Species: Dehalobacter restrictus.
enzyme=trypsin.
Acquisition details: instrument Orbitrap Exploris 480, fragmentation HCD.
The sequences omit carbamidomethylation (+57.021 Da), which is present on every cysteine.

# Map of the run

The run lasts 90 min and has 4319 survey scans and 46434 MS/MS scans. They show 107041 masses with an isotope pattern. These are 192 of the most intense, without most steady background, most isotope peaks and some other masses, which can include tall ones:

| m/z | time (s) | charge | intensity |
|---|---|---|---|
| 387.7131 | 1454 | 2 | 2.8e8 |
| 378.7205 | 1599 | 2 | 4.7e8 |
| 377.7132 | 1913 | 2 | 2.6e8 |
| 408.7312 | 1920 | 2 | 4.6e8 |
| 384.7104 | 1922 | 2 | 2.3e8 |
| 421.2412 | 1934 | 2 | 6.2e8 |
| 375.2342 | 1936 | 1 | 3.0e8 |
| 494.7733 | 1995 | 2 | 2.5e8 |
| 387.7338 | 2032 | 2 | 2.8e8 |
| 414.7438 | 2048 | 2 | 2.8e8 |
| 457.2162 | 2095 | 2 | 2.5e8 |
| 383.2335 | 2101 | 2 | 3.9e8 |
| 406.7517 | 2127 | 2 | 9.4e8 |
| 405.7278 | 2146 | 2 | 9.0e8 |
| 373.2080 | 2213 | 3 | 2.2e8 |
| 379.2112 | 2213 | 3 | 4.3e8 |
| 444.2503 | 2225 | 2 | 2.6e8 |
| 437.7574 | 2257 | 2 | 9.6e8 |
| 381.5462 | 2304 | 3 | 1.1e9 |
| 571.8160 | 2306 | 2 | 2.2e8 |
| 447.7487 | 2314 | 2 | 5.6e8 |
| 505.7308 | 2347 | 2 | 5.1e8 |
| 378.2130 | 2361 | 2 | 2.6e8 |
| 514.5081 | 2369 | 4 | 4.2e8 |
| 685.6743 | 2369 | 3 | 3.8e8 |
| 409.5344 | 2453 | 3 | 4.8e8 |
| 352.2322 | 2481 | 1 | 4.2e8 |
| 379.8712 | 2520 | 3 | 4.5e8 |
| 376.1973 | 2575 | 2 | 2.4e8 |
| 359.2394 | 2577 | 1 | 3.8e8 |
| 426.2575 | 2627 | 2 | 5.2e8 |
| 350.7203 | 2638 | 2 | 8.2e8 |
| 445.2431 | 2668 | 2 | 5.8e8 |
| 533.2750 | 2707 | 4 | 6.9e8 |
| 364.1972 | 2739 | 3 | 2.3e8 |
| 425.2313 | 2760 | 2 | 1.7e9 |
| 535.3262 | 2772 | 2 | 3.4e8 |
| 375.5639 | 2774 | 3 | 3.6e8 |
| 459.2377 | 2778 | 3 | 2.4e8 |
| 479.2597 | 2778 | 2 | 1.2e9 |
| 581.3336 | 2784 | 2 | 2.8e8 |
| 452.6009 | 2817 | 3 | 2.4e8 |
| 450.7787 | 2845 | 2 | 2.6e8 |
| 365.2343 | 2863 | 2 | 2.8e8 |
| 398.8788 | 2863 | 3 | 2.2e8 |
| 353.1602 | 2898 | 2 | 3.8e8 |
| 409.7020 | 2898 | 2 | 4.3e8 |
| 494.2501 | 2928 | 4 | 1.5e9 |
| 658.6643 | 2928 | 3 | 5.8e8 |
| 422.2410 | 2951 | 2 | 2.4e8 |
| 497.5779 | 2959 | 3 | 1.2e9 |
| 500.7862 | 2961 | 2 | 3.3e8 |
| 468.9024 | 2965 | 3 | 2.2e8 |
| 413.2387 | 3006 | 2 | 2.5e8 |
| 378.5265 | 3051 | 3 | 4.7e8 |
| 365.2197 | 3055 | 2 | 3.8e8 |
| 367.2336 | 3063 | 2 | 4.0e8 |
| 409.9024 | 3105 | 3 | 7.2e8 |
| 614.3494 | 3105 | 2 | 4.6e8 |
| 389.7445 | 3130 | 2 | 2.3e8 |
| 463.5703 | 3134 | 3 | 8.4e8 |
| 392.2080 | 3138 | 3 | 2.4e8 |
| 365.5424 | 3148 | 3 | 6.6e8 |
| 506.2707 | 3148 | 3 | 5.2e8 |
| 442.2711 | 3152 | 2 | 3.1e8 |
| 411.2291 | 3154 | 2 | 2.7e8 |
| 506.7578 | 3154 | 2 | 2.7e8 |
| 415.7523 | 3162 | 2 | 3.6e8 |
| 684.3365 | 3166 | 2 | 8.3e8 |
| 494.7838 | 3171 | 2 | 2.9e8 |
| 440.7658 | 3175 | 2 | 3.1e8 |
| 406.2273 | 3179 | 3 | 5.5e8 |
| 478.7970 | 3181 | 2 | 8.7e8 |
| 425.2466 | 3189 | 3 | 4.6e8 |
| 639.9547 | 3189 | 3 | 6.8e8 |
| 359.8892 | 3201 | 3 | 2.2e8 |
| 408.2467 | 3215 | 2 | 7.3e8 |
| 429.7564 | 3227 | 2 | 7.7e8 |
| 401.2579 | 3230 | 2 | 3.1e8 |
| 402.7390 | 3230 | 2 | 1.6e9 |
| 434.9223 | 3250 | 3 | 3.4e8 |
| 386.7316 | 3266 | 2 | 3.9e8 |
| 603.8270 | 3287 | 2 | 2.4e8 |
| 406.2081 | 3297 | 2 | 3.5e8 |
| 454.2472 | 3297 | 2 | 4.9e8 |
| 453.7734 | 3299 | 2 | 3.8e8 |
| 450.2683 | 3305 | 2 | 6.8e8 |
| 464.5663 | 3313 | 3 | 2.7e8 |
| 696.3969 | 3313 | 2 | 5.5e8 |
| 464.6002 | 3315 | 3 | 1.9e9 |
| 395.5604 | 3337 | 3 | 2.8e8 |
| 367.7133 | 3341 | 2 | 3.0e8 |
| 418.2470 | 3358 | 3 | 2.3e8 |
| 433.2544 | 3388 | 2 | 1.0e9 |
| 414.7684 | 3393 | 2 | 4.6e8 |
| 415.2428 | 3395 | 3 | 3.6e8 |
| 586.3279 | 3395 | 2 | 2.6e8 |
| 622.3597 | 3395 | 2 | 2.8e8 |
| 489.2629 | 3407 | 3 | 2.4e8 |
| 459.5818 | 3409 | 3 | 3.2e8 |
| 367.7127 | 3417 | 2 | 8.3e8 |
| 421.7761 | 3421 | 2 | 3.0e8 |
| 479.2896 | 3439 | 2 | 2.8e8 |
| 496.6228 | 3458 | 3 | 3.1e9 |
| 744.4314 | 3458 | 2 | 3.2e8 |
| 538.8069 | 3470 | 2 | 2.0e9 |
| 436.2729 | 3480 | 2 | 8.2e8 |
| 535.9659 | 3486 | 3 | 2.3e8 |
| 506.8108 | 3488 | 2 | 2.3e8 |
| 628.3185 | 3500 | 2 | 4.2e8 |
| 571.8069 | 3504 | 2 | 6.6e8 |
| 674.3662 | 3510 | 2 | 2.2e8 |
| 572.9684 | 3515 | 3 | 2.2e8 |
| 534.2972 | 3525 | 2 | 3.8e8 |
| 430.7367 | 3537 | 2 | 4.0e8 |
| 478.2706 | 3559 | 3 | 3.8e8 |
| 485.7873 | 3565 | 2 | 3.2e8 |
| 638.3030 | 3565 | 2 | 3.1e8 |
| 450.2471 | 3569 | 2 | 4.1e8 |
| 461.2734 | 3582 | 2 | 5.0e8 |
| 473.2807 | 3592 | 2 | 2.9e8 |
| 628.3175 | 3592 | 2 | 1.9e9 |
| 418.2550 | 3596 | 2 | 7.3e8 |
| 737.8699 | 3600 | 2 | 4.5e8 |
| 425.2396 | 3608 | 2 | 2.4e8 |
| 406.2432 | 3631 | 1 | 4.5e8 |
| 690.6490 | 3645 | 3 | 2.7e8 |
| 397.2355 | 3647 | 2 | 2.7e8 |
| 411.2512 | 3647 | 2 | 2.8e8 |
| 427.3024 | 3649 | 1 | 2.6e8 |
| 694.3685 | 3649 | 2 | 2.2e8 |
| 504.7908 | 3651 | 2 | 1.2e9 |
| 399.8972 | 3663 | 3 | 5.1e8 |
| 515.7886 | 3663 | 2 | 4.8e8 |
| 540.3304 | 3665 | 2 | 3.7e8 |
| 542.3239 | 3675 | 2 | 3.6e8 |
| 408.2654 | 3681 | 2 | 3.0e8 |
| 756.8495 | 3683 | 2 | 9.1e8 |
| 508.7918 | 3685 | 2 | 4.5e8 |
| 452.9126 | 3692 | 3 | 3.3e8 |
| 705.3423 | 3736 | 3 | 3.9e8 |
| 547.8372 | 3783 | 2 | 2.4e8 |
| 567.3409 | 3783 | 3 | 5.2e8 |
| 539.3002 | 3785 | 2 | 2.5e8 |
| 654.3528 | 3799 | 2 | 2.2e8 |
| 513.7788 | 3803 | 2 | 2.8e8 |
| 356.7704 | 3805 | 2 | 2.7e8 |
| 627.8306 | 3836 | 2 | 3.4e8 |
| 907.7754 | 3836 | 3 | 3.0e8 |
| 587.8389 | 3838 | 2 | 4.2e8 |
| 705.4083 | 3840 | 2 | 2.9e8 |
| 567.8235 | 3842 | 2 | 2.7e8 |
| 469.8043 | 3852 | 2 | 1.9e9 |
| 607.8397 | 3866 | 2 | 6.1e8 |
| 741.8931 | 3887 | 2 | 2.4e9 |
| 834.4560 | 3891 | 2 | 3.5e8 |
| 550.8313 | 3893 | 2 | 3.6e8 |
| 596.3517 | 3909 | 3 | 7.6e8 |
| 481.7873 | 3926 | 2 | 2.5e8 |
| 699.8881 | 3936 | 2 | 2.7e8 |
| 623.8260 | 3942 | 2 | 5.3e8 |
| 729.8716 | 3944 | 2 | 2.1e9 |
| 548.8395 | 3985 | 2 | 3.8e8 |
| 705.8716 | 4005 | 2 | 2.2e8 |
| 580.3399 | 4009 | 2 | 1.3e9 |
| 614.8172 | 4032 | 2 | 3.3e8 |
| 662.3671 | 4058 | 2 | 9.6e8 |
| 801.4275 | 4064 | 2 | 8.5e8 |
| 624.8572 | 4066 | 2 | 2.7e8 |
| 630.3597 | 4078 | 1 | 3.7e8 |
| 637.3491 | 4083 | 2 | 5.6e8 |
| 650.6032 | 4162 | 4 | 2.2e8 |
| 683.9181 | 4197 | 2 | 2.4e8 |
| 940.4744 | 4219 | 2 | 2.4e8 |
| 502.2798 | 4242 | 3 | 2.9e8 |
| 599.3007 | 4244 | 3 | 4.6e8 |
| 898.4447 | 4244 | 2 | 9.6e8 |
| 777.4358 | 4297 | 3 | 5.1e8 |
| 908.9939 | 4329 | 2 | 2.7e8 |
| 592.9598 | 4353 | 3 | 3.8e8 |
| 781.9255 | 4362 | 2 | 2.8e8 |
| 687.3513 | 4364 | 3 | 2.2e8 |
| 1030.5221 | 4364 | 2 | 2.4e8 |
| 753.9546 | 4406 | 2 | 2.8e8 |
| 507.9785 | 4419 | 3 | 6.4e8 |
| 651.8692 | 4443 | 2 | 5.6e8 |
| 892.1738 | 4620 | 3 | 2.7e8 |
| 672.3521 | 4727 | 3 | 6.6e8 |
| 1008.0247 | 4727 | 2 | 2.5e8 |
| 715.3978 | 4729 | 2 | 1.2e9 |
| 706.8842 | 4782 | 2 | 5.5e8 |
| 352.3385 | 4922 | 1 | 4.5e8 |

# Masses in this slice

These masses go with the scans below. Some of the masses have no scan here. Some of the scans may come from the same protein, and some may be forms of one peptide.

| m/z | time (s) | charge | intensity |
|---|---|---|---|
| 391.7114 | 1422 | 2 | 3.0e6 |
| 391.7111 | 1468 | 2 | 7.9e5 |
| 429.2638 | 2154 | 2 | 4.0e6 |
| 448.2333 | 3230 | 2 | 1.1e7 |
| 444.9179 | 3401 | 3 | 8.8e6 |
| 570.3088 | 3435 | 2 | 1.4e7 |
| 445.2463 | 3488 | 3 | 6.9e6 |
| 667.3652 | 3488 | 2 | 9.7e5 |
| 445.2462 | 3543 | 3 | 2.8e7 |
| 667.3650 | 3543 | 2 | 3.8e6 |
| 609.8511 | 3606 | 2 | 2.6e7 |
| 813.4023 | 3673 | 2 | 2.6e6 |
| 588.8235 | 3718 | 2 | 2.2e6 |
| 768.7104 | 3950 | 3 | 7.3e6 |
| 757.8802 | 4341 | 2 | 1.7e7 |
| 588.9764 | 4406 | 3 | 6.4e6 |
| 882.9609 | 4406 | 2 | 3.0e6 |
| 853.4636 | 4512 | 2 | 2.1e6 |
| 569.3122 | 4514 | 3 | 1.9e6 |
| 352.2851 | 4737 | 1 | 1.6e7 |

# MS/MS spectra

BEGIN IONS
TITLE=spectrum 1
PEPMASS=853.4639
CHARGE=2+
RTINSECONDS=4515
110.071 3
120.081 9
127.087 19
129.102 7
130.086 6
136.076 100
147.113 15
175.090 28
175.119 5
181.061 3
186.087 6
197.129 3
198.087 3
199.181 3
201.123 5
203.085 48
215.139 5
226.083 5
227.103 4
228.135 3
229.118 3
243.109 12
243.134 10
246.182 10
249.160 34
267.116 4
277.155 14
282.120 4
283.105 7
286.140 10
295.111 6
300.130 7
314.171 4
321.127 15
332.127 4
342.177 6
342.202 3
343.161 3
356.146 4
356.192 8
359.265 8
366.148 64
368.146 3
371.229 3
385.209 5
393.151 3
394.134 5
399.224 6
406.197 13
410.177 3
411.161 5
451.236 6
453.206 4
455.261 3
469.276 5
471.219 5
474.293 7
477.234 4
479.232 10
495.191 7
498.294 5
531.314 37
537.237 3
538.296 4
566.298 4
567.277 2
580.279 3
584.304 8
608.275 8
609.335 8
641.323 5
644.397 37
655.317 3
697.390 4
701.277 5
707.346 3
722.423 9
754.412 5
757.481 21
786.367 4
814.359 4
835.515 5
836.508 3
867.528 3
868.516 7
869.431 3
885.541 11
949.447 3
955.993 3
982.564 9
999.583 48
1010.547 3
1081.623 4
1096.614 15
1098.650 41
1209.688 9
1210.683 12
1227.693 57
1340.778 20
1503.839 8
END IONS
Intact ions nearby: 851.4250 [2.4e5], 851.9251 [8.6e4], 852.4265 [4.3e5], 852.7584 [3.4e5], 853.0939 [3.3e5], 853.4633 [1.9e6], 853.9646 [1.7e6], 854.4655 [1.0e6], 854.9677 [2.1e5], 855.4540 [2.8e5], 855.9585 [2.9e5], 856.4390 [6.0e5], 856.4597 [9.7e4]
Interpretation: AMYIEVNQILGDIVK
Probability: 99%
Alternatives: nothing close
Identified fragments: 147.11 -> y1, 246.18 -> y2, 359.27 -> y3, 474.29 -> y4, 531.31 -> y5, 644.40 -> y6, 757.48 -> y7, 885.54 -> y8, 999.58 -> y9, 1098.65 -> y10, 1227.69 -> y11, 1340.78 -> y12, 1503.84 -> y13, 203.09 -> b2, 366.15 -> b3, 479.23 -> b4, 608.28 -> b5, 707.35 -> b6, 949.45 -> b8, 129.10 -> y1-H2O, 130.09 -> y1-NH3, 867.53 -> y8-H2O, 868.52 -> y8-NH3, 982.56 -> y9-NH3, 1081.62 -> y10-NH3, 1209.69 -> y11-H2O, 175.09 -> a2, 451.24 -> a4, 580.28 -> a5, 201.12 -> internal-EV-CO, 215.14 -> internal-IE-CO, 229.12 -> internal-EV, 243.11 -> internal-NQ, 243.13 -> internal-IE, 249.16 -> internal-YI-CO, 267.12 -> internal-MY-CO, 277.16 -> internal-YI, 286.14 -> internal-LGD, 295.11 -> internal-MY, 342.18 -> internal-VNQ, 342.20 -> internal-IEV, 343.16 -> internal-EVN, 356.19 -> internal-NQI, 385.21 -> internal-GDIV, 399.22 -> internal-ILGD, 406.20 -> internal-YIE, 455.26 -> internal-VNQI, 469.28 -> internal-NQIL, 471.22 -> internal-EVNQ, 537.24 -> internal-MYIE, 136.08 -> imm(Y), 1210.68 -> y11-H2O 13C

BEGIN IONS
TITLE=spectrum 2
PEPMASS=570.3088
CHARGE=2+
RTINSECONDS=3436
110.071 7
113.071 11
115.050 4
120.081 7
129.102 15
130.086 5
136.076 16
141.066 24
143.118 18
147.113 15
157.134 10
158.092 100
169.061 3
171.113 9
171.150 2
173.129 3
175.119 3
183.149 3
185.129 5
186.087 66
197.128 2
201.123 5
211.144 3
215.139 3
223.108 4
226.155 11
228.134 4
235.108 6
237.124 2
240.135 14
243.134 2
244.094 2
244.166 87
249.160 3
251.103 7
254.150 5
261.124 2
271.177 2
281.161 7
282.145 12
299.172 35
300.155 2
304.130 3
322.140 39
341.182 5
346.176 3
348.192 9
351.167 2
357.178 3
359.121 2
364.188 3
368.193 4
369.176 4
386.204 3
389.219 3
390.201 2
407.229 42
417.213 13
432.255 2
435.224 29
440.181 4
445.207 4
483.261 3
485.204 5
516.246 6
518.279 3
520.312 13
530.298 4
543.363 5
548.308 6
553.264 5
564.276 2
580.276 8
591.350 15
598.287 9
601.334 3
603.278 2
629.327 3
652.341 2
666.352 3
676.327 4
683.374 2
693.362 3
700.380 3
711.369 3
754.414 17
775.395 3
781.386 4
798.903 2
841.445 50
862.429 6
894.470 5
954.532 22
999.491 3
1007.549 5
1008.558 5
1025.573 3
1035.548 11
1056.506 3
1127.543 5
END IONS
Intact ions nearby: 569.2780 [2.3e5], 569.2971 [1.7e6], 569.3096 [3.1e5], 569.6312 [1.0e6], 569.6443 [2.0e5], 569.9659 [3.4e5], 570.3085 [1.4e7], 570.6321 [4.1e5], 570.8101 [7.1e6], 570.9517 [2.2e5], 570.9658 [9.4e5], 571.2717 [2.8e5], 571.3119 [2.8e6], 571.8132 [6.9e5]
Interpretation: NALSYALYPK
Probability: 99%
Alternatives: nothing close
Identified fragments: 147.11 -> y1, 244.17 -> y2, 407.23 -> y3, 520.31 -> y4, 591.35 -> y5, 754.41 -> y6, 841.45 -> y7, 954.53 -> y8, 1025.57 -> y9, 186.09 -> b2, 299.17 -> b3, 386.20 -> b4, 129.10 -> y1-H2O, 130.09 -> y1-NH3, 226.16 -> y2-H2O, 389.22 -> y3-H2O, 390.20 -> y3-NH3, 1007.55 -> y9-H2O, 169.06 -> b2-NH3, 281.16 -> b3-H2O, 282.15 -> b3-NH3, 368.19 -> b4-H2O, 369.18 -> b4-NH3, 603.28 -> b6-NH3, 158.09 -> a2, 271.18 -> a3, 157.13 -> internal-AL-CO, 173.13 -> internal-LS-CO, 185.13 -> internal-AL, 201.12 -> internal-LS, 223.11 -> internal-SY-CO, 235.11 -> internal-YA, 251.10 -> internal-SY, 261.12 -> internal-YP, 304.13 -> internal-SYA-H2O, 322.14 -> internal-SYA, 346.18 -> internal-LSY-H2O, 348.19 -> internal-YAL, 364.19 -> internal-LSY, 435.22 -> internal-ALSY, 136.08 -> imm(Y), 1008.56 -> y9-H2O 13C
Another precursor seems to contribute: GLADDQVILEYEGRK (3+, m/z 569.30): 171.11 -> b2, 357.18 -> b4, 652.34 -> y5, 781.39 -> y6, 894.47 -> y7

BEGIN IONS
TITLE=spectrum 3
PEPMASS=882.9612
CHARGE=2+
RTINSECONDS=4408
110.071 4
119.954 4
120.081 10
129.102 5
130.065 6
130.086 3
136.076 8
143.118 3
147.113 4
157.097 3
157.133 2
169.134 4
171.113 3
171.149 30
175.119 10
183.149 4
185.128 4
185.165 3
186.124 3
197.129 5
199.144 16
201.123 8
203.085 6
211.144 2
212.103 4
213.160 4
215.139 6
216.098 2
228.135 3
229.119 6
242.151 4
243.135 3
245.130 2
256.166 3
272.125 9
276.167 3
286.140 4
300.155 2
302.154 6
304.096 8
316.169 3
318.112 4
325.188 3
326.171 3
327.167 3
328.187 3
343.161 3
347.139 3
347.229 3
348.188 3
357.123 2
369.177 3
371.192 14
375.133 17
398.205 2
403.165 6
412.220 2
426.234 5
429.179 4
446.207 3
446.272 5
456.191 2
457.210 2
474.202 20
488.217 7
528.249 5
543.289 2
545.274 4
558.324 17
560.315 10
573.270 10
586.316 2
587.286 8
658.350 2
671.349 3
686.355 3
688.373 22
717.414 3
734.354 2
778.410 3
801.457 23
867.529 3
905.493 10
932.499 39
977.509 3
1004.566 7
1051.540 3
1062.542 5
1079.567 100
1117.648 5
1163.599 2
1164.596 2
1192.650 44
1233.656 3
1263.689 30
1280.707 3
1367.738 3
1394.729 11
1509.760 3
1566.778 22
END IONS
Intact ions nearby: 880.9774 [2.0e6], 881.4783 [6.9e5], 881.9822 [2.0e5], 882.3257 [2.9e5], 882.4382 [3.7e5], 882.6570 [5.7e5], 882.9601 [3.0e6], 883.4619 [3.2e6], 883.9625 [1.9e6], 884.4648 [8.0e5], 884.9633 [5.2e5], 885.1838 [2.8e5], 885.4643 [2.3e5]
Interpretation: VVGDMAIFMIQNGLTR
Probability: 99%
Alternatives: nothing close
Identified fragments: 175.12 -> y1, 276.17 -> y2, 446.27 -> y4, 560.32 -> y5, 688.37 -> y6, 801.46 -> y7, 932.50 -> y8, 1079.57 -> y9, 1192.65 -> y10, 1263.69 -> y11, 1394.73 -> y12, 1509.76 -> y13, 1566.78 -> y14, 199.14 -> b2, 256.17 -> b3, 371.19 -> b4, 573.27 -> b6, 686.36 -> b7, 543.29 -> y5-NH3, 671.35 -> y6-NH3, 1062.54 -> y9-NH3, 171.15 -> a2, 545.27 -> a6, 129.10 -> internal-VG-CO, 143.12 -> internal-GL-CO, 157.10 -> internal-VG, 157.13 -> internal-AI-CO, 171.11 -> internal-GL, 185.13 -> internal-AI, 197.13 -> internal-LT-H2O, 203.09 -> internal-MA, 215.14 -> internal-LT, 242.15 -> internal-IQ, 245.13 -> internal-MI, 272.13 -> internal-VGD, 304.10 -> internal-GDM, 316.17 -> internal-MAI, 318.11 -> internal-DMA, 375.13 -> internal-GDMA, 403.17 -> internal-VGDM, 120.08 -> imm(F)

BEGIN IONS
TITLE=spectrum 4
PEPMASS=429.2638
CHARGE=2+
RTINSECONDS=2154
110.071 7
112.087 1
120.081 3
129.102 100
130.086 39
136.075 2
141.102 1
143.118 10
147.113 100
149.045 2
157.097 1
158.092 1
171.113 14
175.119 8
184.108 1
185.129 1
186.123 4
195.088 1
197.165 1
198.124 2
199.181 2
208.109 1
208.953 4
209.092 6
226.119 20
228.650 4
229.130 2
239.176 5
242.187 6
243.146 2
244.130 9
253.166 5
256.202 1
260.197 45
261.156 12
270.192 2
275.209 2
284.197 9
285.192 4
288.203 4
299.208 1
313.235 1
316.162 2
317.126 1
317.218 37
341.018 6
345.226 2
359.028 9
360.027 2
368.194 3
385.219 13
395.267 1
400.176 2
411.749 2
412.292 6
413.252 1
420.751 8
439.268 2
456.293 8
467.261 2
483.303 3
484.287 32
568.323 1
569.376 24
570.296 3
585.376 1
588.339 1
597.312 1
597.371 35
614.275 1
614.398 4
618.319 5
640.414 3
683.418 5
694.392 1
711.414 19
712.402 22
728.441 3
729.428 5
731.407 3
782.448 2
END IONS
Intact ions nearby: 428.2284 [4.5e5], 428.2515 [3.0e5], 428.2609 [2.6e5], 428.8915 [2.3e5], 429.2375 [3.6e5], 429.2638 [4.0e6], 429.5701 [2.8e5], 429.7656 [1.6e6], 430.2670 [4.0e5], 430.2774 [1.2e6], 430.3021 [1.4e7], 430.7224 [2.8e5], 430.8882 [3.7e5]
Interpretation: LRDVINK
Probability: 99%
Alternatives: nothing close
Identified fragments: 147.11 -> y1, 261.16 -> y2, 588.34 -> y5, 270.19 -> b2, 385.22 -> b3, 484.29 -> b4, 597.37 -> b5, 711.41 -> b6, 129.10 -> y1-H2O, 130.09 -> y1-NH3, 243.15 -> y2-H2O, 244.13 -> y2-NH3, 253.17 -> b2-NH3, 368.19 -> b3-NH3, 467.26 -> b4-NH3, 694.39 -> b6-NH3, 456.29 -> a4, 569.38 -> a5, 683.42 -> a6, 420.75 -> precursor-NH3^2, 112.09 -> imm(R-NH3)

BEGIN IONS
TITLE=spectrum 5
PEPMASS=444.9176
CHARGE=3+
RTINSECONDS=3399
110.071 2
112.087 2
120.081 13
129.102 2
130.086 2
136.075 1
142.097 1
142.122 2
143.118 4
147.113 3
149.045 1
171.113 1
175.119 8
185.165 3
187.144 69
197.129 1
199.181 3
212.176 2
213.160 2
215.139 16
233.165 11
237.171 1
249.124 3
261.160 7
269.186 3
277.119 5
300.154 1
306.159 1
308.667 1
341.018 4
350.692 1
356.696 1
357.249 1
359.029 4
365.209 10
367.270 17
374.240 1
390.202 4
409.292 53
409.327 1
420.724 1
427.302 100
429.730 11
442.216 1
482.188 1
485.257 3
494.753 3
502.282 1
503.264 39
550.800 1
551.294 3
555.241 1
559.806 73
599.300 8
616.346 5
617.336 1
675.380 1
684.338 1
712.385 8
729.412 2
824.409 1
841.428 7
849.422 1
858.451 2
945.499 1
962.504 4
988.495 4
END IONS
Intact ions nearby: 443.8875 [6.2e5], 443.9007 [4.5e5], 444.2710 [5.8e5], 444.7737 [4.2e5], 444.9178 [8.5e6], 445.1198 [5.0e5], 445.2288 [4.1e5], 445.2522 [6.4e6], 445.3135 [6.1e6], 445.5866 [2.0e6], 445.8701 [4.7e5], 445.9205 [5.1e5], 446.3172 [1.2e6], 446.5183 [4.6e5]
Interpretation: TLLFEINGNRR
Probability: 99%
Alternatives: nothing close
Identified fragments: 175.12 -> y1, 502.28 -> y4, 308.67 -> y5^2, 729.41 -> y6, 365.21 -> y6^2, 858.45 -> y7, 429.73 -> y7^2, 503.26 -> y8^2, 559.81 -> y9^2, 616.35 -> y10^2, 215.14 -> b2, 485.26 -> y4-NH3, 599.30 -> y5-NH3, 300.15 -> y5-NH3^2, 712.39 -> y6-NH3, 356.70 -> y6-NH3^2, 841.43 -> y7-NH3, 420.72 -> y7-H2O^2, 988.50 -> y8-NH3, 494.75 -> y8-NH3^2, 550.80 -> y9-H2O^2, 551.29 -> y9-NH3^2, 197.13 -> b2-H2O, 187.14 -> a2, 233.17 -> internal-LF-CO, 249.12 -> internal-FE-CO, 261.16 -> internal-LF, 277.12 -> internal-FE, 390.20 -> internal-LFE, 442.22 -> internal-NGNR, 112.09 -> imm(R-NH3), 120.08 -> imm(F)

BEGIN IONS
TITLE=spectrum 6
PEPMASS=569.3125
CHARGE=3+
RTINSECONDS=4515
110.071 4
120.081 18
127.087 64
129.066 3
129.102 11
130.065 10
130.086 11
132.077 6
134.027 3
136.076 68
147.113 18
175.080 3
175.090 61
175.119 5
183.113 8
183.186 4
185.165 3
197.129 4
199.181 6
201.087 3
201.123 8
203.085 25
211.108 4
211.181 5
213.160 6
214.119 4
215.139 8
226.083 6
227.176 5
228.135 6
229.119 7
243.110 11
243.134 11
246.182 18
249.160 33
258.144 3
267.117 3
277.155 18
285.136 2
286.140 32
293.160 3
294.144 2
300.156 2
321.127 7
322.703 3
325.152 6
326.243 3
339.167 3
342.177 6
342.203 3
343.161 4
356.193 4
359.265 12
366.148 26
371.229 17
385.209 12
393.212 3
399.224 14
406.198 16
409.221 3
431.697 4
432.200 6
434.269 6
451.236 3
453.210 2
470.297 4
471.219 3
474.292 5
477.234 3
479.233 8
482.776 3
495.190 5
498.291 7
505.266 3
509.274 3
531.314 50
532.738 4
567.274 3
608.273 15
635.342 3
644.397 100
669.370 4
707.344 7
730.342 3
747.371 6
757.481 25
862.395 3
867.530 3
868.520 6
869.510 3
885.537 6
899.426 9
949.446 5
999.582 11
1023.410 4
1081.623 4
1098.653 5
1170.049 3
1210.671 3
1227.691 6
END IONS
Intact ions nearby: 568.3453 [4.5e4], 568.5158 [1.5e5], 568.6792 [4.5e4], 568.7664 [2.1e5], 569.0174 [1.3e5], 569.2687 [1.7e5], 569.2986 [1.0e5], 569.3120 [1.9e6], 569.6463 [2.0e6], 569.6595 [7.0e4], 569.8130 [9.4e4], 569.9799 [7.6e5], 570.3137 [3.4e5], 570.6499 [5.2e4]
Same neutral mass as scan 1, at another charge and at about the same time. The peaks in common include that scan's y4, y5, y6, y7, y8, y9, y10 and y11.
Interpretation: AMYIEVNQILGDIVK
Probability: 99%
Alternatives: nothing close
Identified fragments: 147.11 -> y1, 246.18 -> y2, 359.27 -> y3, 474.29 -> y4, 531.31 -> y5, 644.40 -> y6, 322.70 -> y6^2, 757.48 -> y7, 885.54 -> y8, 999.58 -> y9, 1098.65 -> y10, 1227.69 -> y11, 203.09 -> b2, 366.15 -> b3, 479.23 -> b4, 608.27 -> b5, 707.34 -> b6, 949.45 -> b8, 129.10 -> y1-H2O, 130.09 -> y1-NH3, 867.53 -> y8-H2O, 868.52 -> y8-NH3, 434.27 -> y8-H2O^2, 1081.62 -> y10-NH3, 1210.67 -> y11-NH3, 175.09 -> a2, 451.24 -> a4, 185.17 -> internal-IV-CO, 199.18 -> internal-IL-CO, 201.12 -> internal-EV-CO, 211.11 -> internal-EV-H2O, 213.16 -> internal-IV, 214.12 -> internal-VN, 215.14 -> internal-IE-CO, 227.18 -> internal-IL, 229.12 -> internal-EV, 243.11 -> internal-NQ, 243.13 -> internal-IE, 249.16 -> internal-YI-CO, 277.16 -> internal-YI, 286.14 -> internal-LGD, 325.15 -> internal-EVN-H2O, 342.18 -> internal-VNQ, 342.20 -> internal-IEV, 343.16 -> internal-EVN, 356.19 -> internal-NQI, 385.21 -> internal-GDIV, 399.22 -> internal-ILGD, 406.20 -> internal-YIE, 471.22 -> internal-EVNQ, 505.27 -> internal-YIEV, 136.08 -> imm(Y)

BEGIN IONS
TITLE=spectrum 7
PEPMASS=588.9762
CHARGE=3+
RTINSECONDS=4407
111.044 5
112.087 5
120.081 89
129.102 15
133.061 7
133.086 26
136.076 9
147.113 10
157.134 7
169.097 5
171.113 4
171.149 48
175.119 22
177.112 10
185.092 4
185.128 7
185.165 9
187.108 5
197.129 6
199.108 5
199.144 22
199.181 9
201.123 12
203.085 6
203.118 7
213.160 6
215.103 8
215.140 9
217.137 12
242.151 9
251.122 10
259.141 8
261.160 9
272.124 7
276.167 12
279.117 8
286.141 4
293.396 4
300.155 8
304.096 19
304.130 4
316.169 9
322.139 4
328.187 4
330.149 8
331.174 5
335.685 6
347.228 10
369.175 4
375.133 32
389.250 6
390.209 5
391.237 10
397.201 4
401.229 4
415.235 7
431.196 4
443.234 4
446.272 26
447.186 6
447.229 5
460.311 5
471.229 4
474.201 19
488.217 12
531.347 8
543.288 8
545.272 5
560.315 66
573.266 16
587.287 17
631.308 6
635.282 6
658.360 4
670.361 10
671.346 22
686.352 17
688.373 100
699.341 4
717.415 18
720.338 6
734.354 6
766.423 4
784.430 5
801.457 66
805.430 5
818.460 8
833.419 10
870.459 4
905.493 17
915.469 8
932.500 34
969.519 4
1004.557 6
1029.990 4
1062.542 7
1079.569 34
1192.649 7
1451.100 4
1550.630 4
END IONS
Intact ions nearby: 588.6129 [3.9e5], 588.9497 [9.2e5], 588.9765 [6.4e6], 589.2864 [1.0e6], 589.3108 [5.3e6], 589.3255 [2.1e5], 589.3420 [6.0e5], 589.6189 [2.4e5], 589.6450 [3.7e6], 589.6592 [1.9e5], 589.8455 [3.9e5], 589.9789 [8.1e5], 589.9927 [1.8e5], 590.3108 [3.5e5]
Same neutral mass as scan 3, at another charge and at about the same time. Shared peaks include that scan's y2, y4, y5, y6, y7, y8, y9 and y10.
Interpretation: VVGDMAIFMIQNGLTR
Probability: 99%
Alternatives: nothing close
Identified fragments: 175.12 -> y1, 276.17 -> y2, 389.25 -> y3, 446.27 -> y4, 560.32 -> y5, 688.37 -> y6, 801.46 -> y7, 401.23 -> y7^2, 932.50 -> y8, 1079.57 -> y9, 1192.65 -> y10, 199.14 -> b2, 573.27 -> b6, 686.35 -> b7, 833.42 -> b8, 259.14 -> y2-NH3, 543.29 -> y5-NH3, 670.36 -> y6-H2O, 671.35 -> y6-NH3, 335.69 -> y6-H2O^2, 784.43 -> y7-NH3, 915.47 -> y8-NH3, 1062.54 -> y9-NH3, 171.15 -> a2, 545.27 -> a6, 658.36 -> a7, 805.43 -> a8, 157.13 -> internal-AI-CO, 171.11 -> internal-GL, 185.13 -> internal-AI, 197.13 -> internal-LT-H2O, 203.09 -> internal-MA, 215.14 -> internal-LT, 242.15 -> internal-IQ, 251.12 -> internal-FM-CO, 261.16 -> internal-IF, 272.12 -> internal-VGD, 279.12 -> internal-FM, 304.10 -> internal-GDM, 316.17 -> internal-MAI, 375.13 -> internal-GDMA, 431.20 -> internal-DMAI, 112.09 -> imm(R-NH3), 120.08 -> imm(F)

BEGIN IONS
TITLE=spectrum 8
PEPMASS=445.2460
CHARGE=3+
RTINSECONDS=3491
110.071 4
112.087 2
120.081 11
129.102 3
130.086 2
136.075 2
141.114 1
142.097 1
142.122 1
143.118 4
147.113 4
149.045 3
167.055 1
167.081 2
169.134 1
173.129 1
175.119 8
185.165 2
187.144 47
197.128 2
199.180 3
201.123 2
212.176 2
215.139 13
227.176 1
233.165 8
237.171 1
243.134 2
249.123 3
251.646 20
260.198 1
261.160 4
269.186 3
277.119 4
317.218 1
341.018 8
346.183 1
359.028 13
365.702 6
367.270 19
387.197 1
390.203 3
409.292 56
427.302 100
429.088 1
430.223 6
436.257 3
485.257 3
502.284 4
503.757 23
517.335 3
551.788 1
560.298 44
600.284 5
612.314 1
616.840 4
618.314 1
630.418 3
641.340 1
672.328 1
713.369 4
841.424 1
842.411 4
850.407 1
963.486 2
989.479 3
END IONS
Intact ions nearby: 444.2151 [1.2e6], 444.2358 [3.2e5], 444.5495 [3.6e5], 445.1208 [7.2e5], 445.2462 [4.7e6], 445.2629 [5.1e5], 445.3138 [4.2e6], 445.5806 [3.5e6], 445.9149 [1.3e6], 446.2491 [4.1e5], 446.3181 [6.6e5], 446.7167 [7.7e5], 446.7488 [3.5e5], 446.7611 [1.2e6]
Compared with scan 5, the neutral mass is about 0.99 Da heavier. Shared peaks include scan 5's b2, y1 and y4. Moved by the same mass, divided by the ion's charge: scan 5's y6^2 to 365.70, y7^2 to 430.22, y8^2 to 503.76, y9^2 to 560.30, y10^2 to 616.84.
Interpretation: TLLFEIN[Deamidated]GNRR
Probability: 99%
Alternatives: nothing close
Identified fragments: 175.12 -> y1, 502.28 -> y4, 251.65 -> y4^2, 365.70 -> y6^2, 430.22 -> y7^2, 503.76 -> y8^2, 560.30 -> y9^2, 616.84 -> y10^2, 215.14 -> b2, 485.26 -> y4-NH3, 243.13 -> y4-NH3^2, 600.28 -> y5-NH3, 713.37 -> y6-NH3, 841.42 -> y7-H2O, 842.41 -> y7-NH3, 989.48 -> y8-NH3, 551.79 -> y9-NH3^2, 197.13 -> b2-H2O, 187.14 -> a2, 199.18 -> internal-LL-CO, 227.18 -> internal-LL, 233.17 -> internal-LF-CO, 249.12 -> internal-FE-CO, 261.16 -> internal-LF, 277.12 -> internal-FE, 390.20 -> internal-LFE, 112.09 -> imm(R-NH3), 120.08 -> imm(F)

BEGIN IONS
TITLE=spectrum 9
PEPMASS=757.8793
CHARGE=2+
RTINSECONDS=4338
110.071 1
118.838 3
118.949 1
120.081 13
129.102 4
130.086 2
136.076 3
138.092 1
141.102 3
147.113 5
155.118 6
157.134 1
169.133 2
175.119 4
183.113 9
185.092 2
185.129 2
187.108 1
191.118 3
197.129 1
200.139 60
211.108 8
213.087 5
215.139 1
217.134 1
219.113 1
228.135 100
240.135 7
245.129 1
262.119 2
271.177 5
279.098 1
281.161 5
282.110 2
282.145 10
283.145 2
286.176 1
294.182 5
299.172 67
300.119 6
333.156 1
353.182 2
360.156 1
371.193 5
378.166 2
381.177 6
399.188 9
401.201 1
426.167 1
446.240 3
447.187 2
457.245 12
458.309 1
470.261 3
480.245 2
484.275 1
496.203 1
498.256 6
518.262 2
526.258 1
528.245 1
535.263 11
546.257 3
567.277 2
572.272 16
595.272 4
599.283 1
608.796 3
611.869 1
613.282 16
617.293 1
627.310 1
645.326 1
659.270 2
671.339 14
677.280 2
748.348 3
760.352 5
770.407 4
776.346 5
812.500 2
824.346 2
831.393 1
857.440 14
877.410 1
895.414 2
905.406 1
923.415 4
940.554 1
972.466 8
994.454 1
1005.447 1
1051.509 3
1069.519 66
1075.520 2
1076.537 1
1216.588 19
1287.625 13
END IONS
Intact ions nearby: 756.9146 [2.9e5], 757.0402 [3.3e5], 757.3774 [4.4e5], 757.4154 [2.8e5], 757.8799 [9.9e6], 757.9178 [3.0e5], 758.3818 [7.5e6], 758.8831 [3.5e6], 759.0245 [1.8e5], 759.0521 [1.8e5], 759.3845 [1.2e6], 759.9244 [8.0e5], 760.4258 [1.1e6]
Interpretation: NLAFPDSVVDYFK
Probability: 99%
Alternatives: nothing close
Identified fragments: 147.11 -> y1, 294.18 -> y2, 457.25 -> y3, 572.27 -> y4, 671.34 -> y5, 770.41 -> y6, 857.44 -> y7, 972.47 -> y8, 1069.52 -> y9, 535.26 -> y9^2, 1216.59 -> y10, 608.80 -> y10^2, 1287.63 -> y11, 228.14 -> b2, 299.17 -> b3, 446.24 -> b4, 129.10 -> y1-H2O, 130.09 -> y1-NH3, 1051.51 -> y9-H2O, 211.11 -> b2-NH3, 281.16 -> b3-H2O, 282.15 -> b3-NH3, 200.14 -> a2, 271.18 -> a3, 157.13 -> internal-LA-CO, 185.09 -> internal-PD-CO, 185.13 -> internal-LA, 187.11 -> internal-SV, 191.12 -> internal-AF-CO, 213.09 -> internal-PD, 217.13 -> internal-FP-CO, 219.11 -> internal-AF, 245.13 -> internal-FP, 279.10 -> internal-DY, 282.11 -> internal-PDS-H2O, 286.18 -> internal-SVV, 300.12 -> internal-PDS, 360.16 -> internal-FPD, 378.17 -> internal-VDY, 399.19 -> internal-PDSV, 401.20 -> internal-DSVV, 426.17 -> internal-DYF, 447.19 -> internal-FPDS, 498.26 -> internal-PDSVV, 613.28 -> internal-PDSVVD, 120.08 -> imm(F), 136.08 -> imm(Y)

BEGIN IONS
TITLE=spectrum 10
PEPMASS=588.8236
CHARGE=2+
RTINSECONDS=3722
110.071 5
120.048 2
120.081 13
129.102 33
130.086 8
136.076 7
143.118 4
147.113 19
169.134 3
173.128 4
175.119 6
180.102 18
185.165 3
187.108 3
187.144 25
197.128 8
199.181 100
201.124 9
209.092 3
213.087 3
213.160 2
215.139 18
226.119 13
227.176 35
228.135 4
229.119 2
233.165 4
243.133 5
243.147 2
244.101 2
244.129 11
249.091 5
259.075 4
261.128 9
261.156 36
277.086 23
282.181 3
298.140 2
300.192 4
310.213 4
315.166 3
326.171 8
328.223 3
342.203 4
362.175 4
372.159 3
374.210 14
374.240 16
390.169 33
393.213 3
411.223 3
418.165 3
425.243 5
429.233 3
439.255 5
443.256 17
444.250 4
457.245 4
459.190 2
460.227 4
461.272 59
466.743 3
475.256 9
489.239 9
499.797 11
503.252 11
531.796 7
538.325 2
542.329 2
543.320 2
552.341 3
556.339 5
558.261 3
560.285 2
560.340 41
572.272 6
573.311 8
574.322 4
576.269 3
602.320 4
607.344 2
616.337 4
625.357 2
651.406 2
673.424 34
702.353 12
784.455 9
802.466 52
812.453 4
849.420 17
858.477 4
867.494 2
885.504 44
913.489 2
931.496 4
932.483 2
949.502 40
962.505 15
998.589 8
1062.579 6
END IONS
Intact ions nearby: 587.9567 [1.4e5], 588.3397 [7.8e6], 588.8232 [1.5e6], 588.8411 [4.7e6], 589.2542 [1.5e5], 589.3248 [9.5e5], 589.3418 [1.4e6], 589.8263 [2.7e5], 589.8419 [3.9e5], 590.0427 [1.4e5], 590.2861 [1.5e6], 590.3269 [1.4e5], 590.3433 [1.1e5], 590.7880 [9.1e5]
Compared with scan 5, this peptide measures about 156.10 Da lighter. Recurring here: that scan's b2 and y1. Moved by the same mass: scan 5's y6 to 573.31 (y5 here), y7 to 702.35 (y6 here).
Interpretation: TLLFEINGNR
Probability: 85%
Alternatives: nothing close
Identified fragments: 175.12 -> y1, 460.23 -> y4, 573.31 -> y5, 702.35 -> y6, 849.42 -> y7, 962.51 -> y8, 215.14 -> b2, 328.22 -> b3, 197.13 -> b2-H2O, 310.21 -> b3-H2O, 187.14 -> a2, 120.08 -> imm(F)
Another precursor seems to contribute: LLM[Oxidation]ELVSLNK (2+, m/z 588.34): 147.11 -> y1, 227.18 -> b2, 261.16 -> y2, 374.21 -> b3, 374.24 -> y3, 461.27 -> y4, 503.25 -> b4, 560.34 -> y5, 616.34 -> b5, 673.42 -> y6, 802.47 -> y7, 949.50 -> y8

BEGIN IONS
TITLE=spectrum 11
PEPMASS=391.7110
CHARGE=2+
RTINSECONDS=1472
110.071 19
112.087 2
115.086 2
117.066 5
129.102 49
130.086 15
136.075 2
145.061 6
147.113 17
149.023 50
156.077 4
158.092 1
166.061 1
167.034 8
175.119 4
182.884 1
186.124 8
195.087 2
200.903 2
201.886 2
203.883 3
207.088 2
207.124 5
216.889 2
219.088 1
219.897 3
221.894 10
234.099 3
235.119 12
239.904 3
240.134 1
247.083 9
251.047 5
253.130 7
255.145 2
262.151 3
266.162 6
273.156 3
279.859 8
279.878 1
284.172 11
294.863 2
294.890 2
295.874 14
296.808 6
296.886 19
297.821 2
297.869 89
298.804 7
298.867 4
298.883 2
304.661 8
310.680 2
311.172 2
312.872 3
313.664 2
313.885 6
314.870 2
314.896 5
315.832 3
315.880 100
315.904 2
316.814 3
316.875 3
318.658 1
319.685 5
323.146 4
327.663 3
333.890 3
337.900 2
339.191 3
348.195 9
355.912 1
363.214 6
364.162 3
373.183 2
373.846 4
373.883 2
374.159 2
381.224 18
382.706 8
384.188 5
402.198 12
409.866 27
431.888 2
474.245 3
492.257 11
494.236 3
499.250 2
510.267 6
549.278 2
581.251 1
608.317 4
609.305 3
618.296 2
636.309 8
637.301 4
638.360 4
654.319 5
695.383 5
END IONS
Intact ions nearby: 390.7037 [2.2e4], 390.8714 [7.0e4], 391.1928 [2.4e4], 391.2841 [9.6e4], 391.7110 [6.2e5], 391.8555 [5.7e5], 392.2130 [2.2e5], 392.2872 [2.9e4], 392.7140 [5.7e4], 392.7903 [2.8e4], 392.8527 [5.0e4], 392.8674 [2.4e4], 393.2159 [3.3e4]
Interpretation: SGKEPHK
Probability: 99%
Alternatives: nothing close
Identified fragments: 147.11 -> y1, 284.17 -> y2, 381.22 -> y3, 510.27 -> y4, 638.36 -> y5, 319.69 -> y5^2, 695.38 -> y6, 348.20 -> y6^2, 145.06 -> b2, 273.16 -> b3, 402.20 -> b4, 499.25 -> b5, 636.31 -> b6, 318.66 -> b6^2, 129.10 -> y1-H2O, 130.09 -> y1-NH3, 266.16 -> y2-H2O, 363.21 -> y3-H2O, 492.26 -> y4-H2O, 310.68 -> y5-H2O^2, 311.17 -> y5-NH3^2, 339.19 -> y6-H2O^2, 255.15 -> b3-H2O, 384.19 -> b4-H2O, 618.30 -> b6-H2O, 117.07 -> a2, 608.32 -> a6, 382.71 -> precursor-H2O^2, 364.16 -> internal-EPH, 110.07 -> imm(H)

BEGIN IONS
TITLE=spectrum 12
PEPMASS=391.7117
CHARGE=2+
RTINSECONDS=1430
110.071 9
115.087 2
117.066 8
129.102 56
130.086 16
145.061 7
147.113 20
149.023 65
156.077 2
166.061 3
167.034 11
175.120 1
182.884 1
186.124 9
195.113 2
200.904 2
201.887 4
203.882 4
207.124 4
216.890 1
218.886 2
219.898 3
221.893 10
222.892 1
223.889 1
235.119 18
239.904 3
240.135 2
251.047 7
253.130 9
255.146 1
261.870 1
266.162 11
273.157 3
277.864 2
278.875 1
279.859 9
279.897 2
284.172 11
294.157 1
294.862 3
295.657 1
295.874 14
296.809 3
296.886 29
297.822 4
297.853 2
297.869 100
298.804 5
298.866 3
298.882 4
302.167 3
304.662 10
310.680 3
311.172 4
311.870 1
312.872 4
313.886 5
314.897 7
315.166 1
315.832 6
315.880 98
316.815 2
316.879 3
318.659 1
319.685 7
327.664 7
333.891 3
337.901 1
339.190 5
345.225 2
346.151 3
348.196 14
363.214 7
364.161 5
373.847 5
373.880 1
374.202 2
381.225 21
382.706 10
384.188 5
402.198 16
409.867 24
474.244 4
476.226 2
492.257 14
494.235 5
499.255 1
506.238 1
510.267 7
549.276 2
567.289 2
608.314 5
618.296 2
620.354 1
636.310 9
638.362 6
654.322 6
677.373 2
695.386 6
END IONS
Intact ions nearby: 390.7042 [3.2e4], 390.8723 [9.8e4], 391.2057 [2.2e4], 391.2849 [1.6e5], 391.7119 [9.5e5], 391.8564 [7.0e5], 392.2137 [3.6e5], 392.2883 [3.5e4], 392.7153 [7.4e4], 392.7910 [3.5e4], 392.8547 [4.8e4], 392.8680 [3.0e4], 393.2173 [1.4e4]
Same precursor as scan 11. Recurring here: scan 11's y1, y2, y3, y4, y5, y5^2, y6 and y6^2.
Interpretation: SGKEPHK
Probability: 99%
Alternatives: nothing close
Identified fragments: 147.11 -> y1, 284.17 -> y2, 381.23 -> y3, 510.27 -> y4, 638.36 -> y5, 319.69 -> y5^2, 695.39 -> y6, 348.20 -> y6^2, 145.06 -> b2, 273.16 -> b3, 402.20 -> b4, 499.26 -> b5, 636.31 -> b6, 318.66 -> b6^2, 129.10 -> y1-H2O, 130.09 -> y1-NH3, 266.16 -> y2-H2O, 363.21 -> y3-H2O, 492.26 -> y4-H2O, 620.35 -> y5-H2O, 310.68 -> y5-H2O^2, 311.17 -> y5-NH3^2, 677.37 -> y6-H2O, 339.19 -> y6-H2O^2, 255.15 -> b3-H2O, 384.19 -> b4-H2O, 618.30 -> b6-H2O, 117.07 -> a2, 374.20 -> a4, 608.31 -> a6, 382.71 -> precursor-H2O^2, 315.17 -> internal-GKE, 346.15 -> internal-EPH-H2O, 364.16 -> internal-EPH, 110.07 -> imm(H)

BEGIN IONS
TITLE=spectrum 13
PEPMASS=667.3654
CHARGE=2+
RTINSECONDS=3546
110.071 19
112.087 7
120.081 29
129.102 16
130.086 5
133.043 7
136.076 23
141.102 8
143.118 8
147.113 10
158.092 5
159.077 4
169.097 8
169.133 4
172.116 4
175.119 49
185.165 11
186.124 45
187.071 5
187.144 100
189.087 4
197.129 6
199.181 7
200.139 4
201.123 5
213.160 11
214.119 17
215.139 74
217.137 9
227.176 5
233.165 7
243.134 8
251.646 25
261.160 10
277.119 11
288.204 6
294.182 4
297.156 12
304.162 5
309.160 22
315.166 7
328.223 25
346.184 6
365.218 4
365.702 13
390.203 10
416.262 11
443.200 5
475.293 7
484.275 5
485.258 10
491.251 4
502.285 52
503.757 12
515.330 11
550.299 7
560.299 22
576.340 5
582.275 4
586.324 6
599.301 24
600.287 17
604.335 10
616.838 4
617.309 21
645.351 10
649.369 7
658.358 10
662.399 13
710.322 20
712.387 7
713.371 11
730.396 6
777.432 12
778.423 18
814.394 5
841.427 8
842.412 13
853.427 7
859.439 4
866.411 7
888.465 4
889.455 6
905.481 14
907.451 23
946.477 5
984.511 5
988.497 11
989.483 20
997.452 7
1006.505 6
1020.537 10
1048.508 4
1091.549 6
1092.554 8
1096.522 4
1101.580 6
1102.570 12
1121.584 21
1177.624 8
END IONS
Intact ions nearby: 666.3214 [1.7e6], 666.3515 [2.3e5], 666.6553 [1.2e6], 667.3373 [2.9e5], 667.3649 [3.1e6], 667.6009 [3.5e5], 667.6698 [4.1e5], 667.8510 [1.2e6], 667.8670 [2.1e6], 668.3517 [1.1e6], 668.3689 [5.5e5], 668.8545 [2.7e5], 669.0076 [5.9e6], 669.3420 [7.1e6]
Same neutral mass as scan 8, in a different charge state. The peaks in common include scan 8's b2, y1, y4, y6^2, y8^2, y9^2 and y10^2.
Interpretation: TLLFEIN[Deamidated]GNRR
Probability: 99%
Alternatives: nothing close
Identified fragments: 175.12 -> y1, 502.29 -> y4, 617.31 -> y5, 309.16 -> y5^2, 730.40 -> y6, 365.70 -> y6^2, 859.44 -> y7, 1006.51 -> y8, 503.76 -> y8^2, 560.30 -> y9^2, 616.84 -> y10^2, 215.14 -> b2, 328.22 -> b3, 475.29 -> b4, 604.34 -> b5, 158.09 -> y1-NH3, 484.28 -> y4-H2O, 485.26 -> y4-NH3, 600.29 -> y5-NH3, 713.37 -> y6-NH3, 841.43 -> y7-H2O, 842.41 -> y7-NH3, 988.50 -> y8-H2O, 989.48 -> y8-NH3, 1101.58 -> y9-H2O, 1102.57 -> y9-NH3, 197.13 -> b2-H2O, 586.32 -> b5-H2O, 187.14 -> a2, 576.34 -> a5, 658.36 -> precursor-H2O^2, 199.18 -> internal-LL-CO, 227.18 -> internal-LL, 233.17 -> internal-LF-CO, 243.13 -> internal-EI, 261.16 -> internal-LF, 277.12 -> internal-FE, 390.20 -> internal-LFE, 443.20 -> internal-N[Deamidated]GNR, 112.09 -> imm(R-NH3), 120.08 -> imm(F)

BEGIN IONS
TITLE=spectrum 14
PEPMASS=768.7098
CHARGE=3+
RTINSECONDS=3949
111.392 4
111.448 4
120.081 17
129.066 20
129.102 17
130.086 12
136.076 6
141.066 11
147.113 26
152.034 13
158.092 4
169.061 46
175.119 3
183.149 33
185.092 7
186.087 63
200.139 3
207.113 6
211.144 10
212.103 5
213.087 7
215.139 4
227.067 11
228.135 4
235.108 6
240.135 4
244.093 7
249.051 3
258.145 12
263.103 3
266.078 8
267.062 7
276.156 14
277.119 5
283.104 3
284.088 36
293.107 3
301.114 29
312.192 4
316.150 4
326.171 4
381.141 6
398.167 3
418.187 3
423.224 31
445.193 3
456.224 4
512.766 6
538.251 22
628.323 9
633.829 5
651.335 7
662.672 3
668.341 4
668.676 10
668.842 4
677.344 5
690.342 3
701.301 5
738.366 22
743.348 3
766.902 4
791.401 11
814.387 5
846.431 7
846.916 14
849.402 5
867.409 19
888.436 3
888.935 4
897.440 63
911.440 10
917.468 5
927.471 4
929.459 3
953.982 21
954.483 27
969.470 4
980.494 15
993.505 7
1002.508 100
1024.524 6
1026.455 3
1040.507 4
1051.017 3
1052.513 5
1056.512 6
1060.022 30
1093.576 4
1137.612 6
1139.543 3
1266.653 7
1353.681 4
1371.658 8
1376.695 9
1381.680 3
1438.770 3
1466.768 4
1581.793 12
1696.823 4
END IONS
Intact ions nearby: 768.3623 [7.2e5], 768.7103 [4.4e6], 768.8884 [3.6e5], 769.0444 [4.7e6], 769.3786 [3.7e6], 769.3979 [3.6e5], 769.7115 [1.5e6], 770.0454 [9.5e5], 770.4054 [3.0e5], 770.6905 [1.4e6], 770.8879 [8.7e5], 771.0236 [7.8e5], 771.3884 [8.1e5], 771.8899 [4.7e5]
Interpretation: GQDPITCRPGEILESIDFEK
Probability: 99%
Alternatives: nothing close
Identified fragments: 147.11 -> y1, 276.16 -> y2, 423.22 -> y3, 538.25 -> y4, 651.34 -> y5, 326.17 -> y5^2, 738.37 -> y6, 867.41 -> y7, 980.49 -> y8, 1093.58 -> y9, 1376.70 -> y12, 766.90 -> y13^2, 846.92 -> y14^2, 897.44 -> y15^2, 953.98 -> y16^2, 1002.51 -> y17^2, 668.68 -> y17^3, 1060.02 -> y18^2, 186.09 -> b2, 301.11 -> b3, 398.17 -> b4, 129.10 -> y1-H2O, 130.09 -> y1-NH3, 258.15 -> y2-H2O, 849.40 -> y7-H2O, 888.44 -> y15-H2O^2, 888.94 -> y15-NH3^2, 993.51 -> y17-H2O^2, 1051.02 -> y18-H2O^2, 169.06 -> b2-NH3, 283.10 -> b3-H2O, 284.09 -> b3-NH3, 381.14 -> b4-NH3, 158.09 -> a2, 183.15 -> internal-PI-CO, 185.09 -> internal-DP-CO, 211.14 -> internal-PI, 213.09 -> internal-DP, 215.14 -> internal-IT, 235.11 -> internal-DF-CO, 244.09 -> internal-QD, 263.10 -> internal-DF, 277.12 -> internal-FE, 312.19 -> internal-PIT, 316.15 -> internal-SID, 418.19 -> internal-TCR, 445.19 -> internal-ESID, 628.32 -> internal-PITCR, 120.08 -> imm(F), 954.48 -> y16^2 13C

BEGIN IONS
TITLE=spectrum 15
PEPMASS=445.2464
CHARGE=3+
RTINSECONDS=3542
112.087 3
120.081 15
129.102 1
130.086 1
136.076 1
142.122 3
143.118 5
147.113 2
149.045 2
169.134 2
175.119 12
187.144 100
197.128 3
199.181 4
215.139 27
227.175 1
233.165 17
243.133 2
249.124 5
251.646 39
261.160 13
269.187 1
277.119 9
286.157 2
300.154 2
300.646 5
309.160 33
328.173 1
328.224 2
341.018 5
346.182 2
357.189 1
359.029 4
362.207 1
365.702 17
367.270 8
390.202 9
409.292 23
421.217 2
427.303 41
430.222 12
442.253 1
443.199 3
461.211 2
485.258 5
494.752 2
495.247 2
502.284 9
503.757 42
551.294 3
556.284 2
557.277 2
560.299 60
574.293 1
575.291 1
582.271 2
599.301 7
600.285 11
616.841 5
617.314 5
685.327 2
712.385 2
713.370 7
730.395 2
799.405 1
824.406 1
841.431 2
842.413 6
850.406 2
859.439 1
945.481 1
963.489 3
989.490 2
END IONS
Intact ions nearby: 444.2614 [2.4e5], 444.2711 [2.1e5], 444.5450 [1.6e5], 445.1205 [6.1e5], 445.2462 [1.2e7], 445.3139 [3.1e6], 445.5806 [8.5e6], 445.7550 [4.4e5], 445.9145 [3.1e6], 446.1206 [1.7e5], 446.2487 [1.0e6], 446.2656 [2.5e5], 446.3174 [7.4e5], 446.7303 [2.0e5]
The same neutral mass as scan 13, in a different charge state and at about the same time. The peaks in common include scan 13's y5, y5^2, y6, y6^2, y7, y8^2, y9^2 and y10^2.
Interpretation: TLLFEIN[Deamidated]GNRR
Probability: 99%
Alternatives: nothing close
Identified fragments: 175.12 -> y1, 502.28 -> y4, 251.65 -> y4^2, 617.31 -> y5, 309.16 -> y5^2, 730.40 -> y6, 365.70 -> y6^2, 859.44 -> y7, 430.22 -> y7^2, 503.76 -> y8^2, 560.30 -> y9^2, 616.84 -> y10^2, 215.14 -> b2, 328.22 -> b3, 485.26 -> y4-NH3, 243.13 -> y4-NH3^2, 600.29 -> y5-NH3, 300.65 -> y5-NH3^2, 713.37 -> y6-NH3, 357.19 -> y6-NH3^2, 841.43 -> y7-H2O, 842.41 -> y7-NH3, 421.22 -> y7-H2O^2, 989.49 -> y8-NH3, 494.75 -> y8-H2O^2, 495.25 -> y8-NH3^2, 551.29 -> y9-H2O^2, 197.13 -> b2-H2O, 187.14 -> a2, 199.18 -> internal-LL-CO, 227.18 -> internal-LL, 233.17 -> internal-LF-CO, 249.12 -> internal-FE-CO, 261.16 -> internal-LF, 277.12 -> internal-FE, 328.17 -> internal-GNR, 390.20 -> internal-LFE, 443.20 -> internal-N[Deamidated]GNR, 112.09 -> imm(R-NH3), 120.08 -> imm(F)

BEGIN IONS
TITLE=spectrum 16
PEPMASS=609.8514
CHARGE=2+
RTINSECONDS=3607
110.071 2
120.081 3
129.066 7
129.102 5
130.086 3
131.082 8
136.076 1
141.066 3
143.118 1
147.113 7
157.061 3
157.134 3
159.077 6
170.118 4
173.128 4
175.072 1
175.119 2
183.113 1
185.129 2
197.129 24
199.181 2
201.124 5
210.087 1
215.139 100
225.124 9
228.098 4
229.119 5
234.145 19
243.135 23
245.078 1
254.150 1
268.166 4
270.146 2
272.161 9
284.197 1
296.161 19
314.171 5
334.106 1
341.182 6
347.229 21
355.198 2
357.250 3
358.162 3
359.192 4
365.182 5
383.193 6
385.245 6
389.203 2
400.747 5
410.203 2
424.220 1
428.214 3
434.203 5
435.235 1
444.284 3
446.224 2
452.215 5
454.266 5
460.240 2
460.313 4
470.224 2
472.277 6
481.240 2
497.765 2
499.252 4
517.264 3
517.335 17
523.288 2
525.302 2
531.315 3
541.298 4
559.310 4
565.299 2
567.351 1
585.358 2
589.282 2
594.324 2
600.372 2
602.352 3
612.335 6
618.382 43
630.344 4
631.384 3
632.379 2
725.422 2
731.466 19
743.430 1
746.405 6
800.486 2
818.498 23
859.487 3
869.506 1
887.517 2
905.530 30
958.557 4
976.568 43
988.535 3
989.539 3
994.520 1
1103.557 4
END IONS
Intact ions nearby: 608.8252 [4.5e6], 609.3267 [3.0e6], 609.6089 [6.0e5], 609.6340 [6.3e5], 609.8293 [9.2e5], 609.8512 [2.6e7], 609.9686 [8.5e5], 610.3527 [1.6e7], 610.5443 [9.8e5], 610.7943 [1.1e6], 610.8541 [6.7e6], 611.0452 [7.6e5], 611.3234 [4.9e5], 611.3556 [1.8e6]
Interpretation: EIASSITGIISK
Probability: 99%
Alternatives: nothing close
Identified fragments: 147.11 -> y1, 234.15 -> y2, 347.23 -> y3, 460.31 -> y4, 517.34 -> y5, 618.38 -> y6, 731.47 -> y7, 818.50 -> y8, 905.53 -> y9, 976.57 -> y10, 243.14 -> b2, 314.17 -> b3, 129.10 -> y1-H2O, 130.09 -> y1-NH3, 600.37 -> y6-H2O, 800.49 -> y8-H2O, 400.75 -> y8-H2O^2, 887.52 -> y9-H2O, 958.56 -> y10-H2O, 225.12 -> b2-H2O, 296.16 -> b3-H2O, 383.19 -> b4-H2O, 470.22 -> b5-H2O, 215.14 -> a2, 131.08 -> internal-AS-CO, 141.07 -> internal-AS-H2O, 157.06 -> internal-SS-H2O, 157.13 -> internal-IA-CO, 159.08 -> internal-AS, 173.13 -> internal-SI-CO, 175.07 -> internal-SS, 183.11 -> internal-SI-H2O, 185.13 -> internal-IA, 201.12 -> internal-SI, 254.15 -> internal-IAS-H2O, 272.16 -> internal-IAS, 284.20 -> internal-GII, 359.19 -> internal-IASS, 385.25 -> internal-ITGI, 389.20 -> internal-SSIT
Another precursor seems to contribute: IDEIDTELLR (2+, m/z 608.82): 175.12 -> y1, 229.12 -> b2, 358.16 -> b3, 746.41 -> y6, 859.49 -> y7, 988.54 -> y8, 1103.56 -> y9

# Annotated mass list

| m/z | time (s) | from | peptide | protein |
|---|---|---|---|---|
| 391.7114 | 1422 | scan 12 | SGKEPHK | - |
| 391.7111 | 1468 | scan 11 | SGKEPHK | - |
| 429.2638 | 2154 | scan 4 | LRDVINK | - |
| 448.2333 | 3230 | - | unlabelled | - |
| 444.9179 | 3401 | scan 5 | TLLFEINGNRR | Pyruvate carboxylase (A0A857DFD8) |
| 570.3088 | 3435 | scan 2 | NALSYALYPK | Pyruvate carboxylase (A0A857DFD8) |
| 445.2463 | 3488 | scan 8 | TLLFEIN[Deamidated]GNRR | Pyruvate carboxylase (A0A857DFD8) |
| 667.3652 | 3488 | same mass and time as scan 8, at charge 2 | TLLFEIN[Deamidated]GNRR | Pyruvate carboxylase (A0A857DFD8) |
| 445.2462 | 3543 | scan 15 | TLLFEIN[Deamidated]GNRR | Pyruvate carboxylase (A0A857DFD8) |
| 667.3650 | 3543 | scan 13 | TLLFEIN[Deamidated]GNRR | Pyruvate carboxylase (A0A857DFD8) |
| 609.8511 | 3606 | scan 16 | EIASSITGIISK | Pyruvate carboxylase (A0A857DFD8) |
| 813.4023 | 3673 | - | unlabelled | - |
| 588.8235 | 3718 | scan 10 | TLLFEINGNR | Pyruvate carboxylase (A0A857DFD8) |
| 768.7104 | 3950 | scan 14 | GQDPITCRPGEILESIDFEK | Pyruvate carboxylase (A0A857DFD8) |
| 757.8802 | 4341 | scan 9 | NLAFPDSVVDYFK | Pyruvate carboxylase (A0A857DFD8) |
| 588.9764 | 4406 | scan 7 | VVGDMAIFMIQNGLTR | Pyruvate carboxylase (A0A857DFD8) |
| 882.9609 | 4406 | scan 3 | VVGDMAIFMIQNGLTR | Pyruvate carboxylase (A0A857DFD8) |
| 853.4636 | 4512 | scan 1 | AMYIEVNQILGDIVK | Pyruvate carboxylase (A0A857DFD8) |
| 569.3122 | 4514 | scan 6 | AMYIEVNQILGDIVK | Pyruvate carboxylase (A0A857DFD8) |
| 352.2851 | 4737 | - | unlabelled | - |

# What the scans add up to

- Scans 1, 2, 3, 5, 6, 7, 8, 9, 10, 13, 14, 15 and 16: 8 peptides of Pyruvate carboxylase (GQ588_04750, A0A857DFD8). These scans cover residues 856-870, 877-892, 901-913, 934-953, 970-979, 1039-1049 and 1077-1088 of its 1144 residues.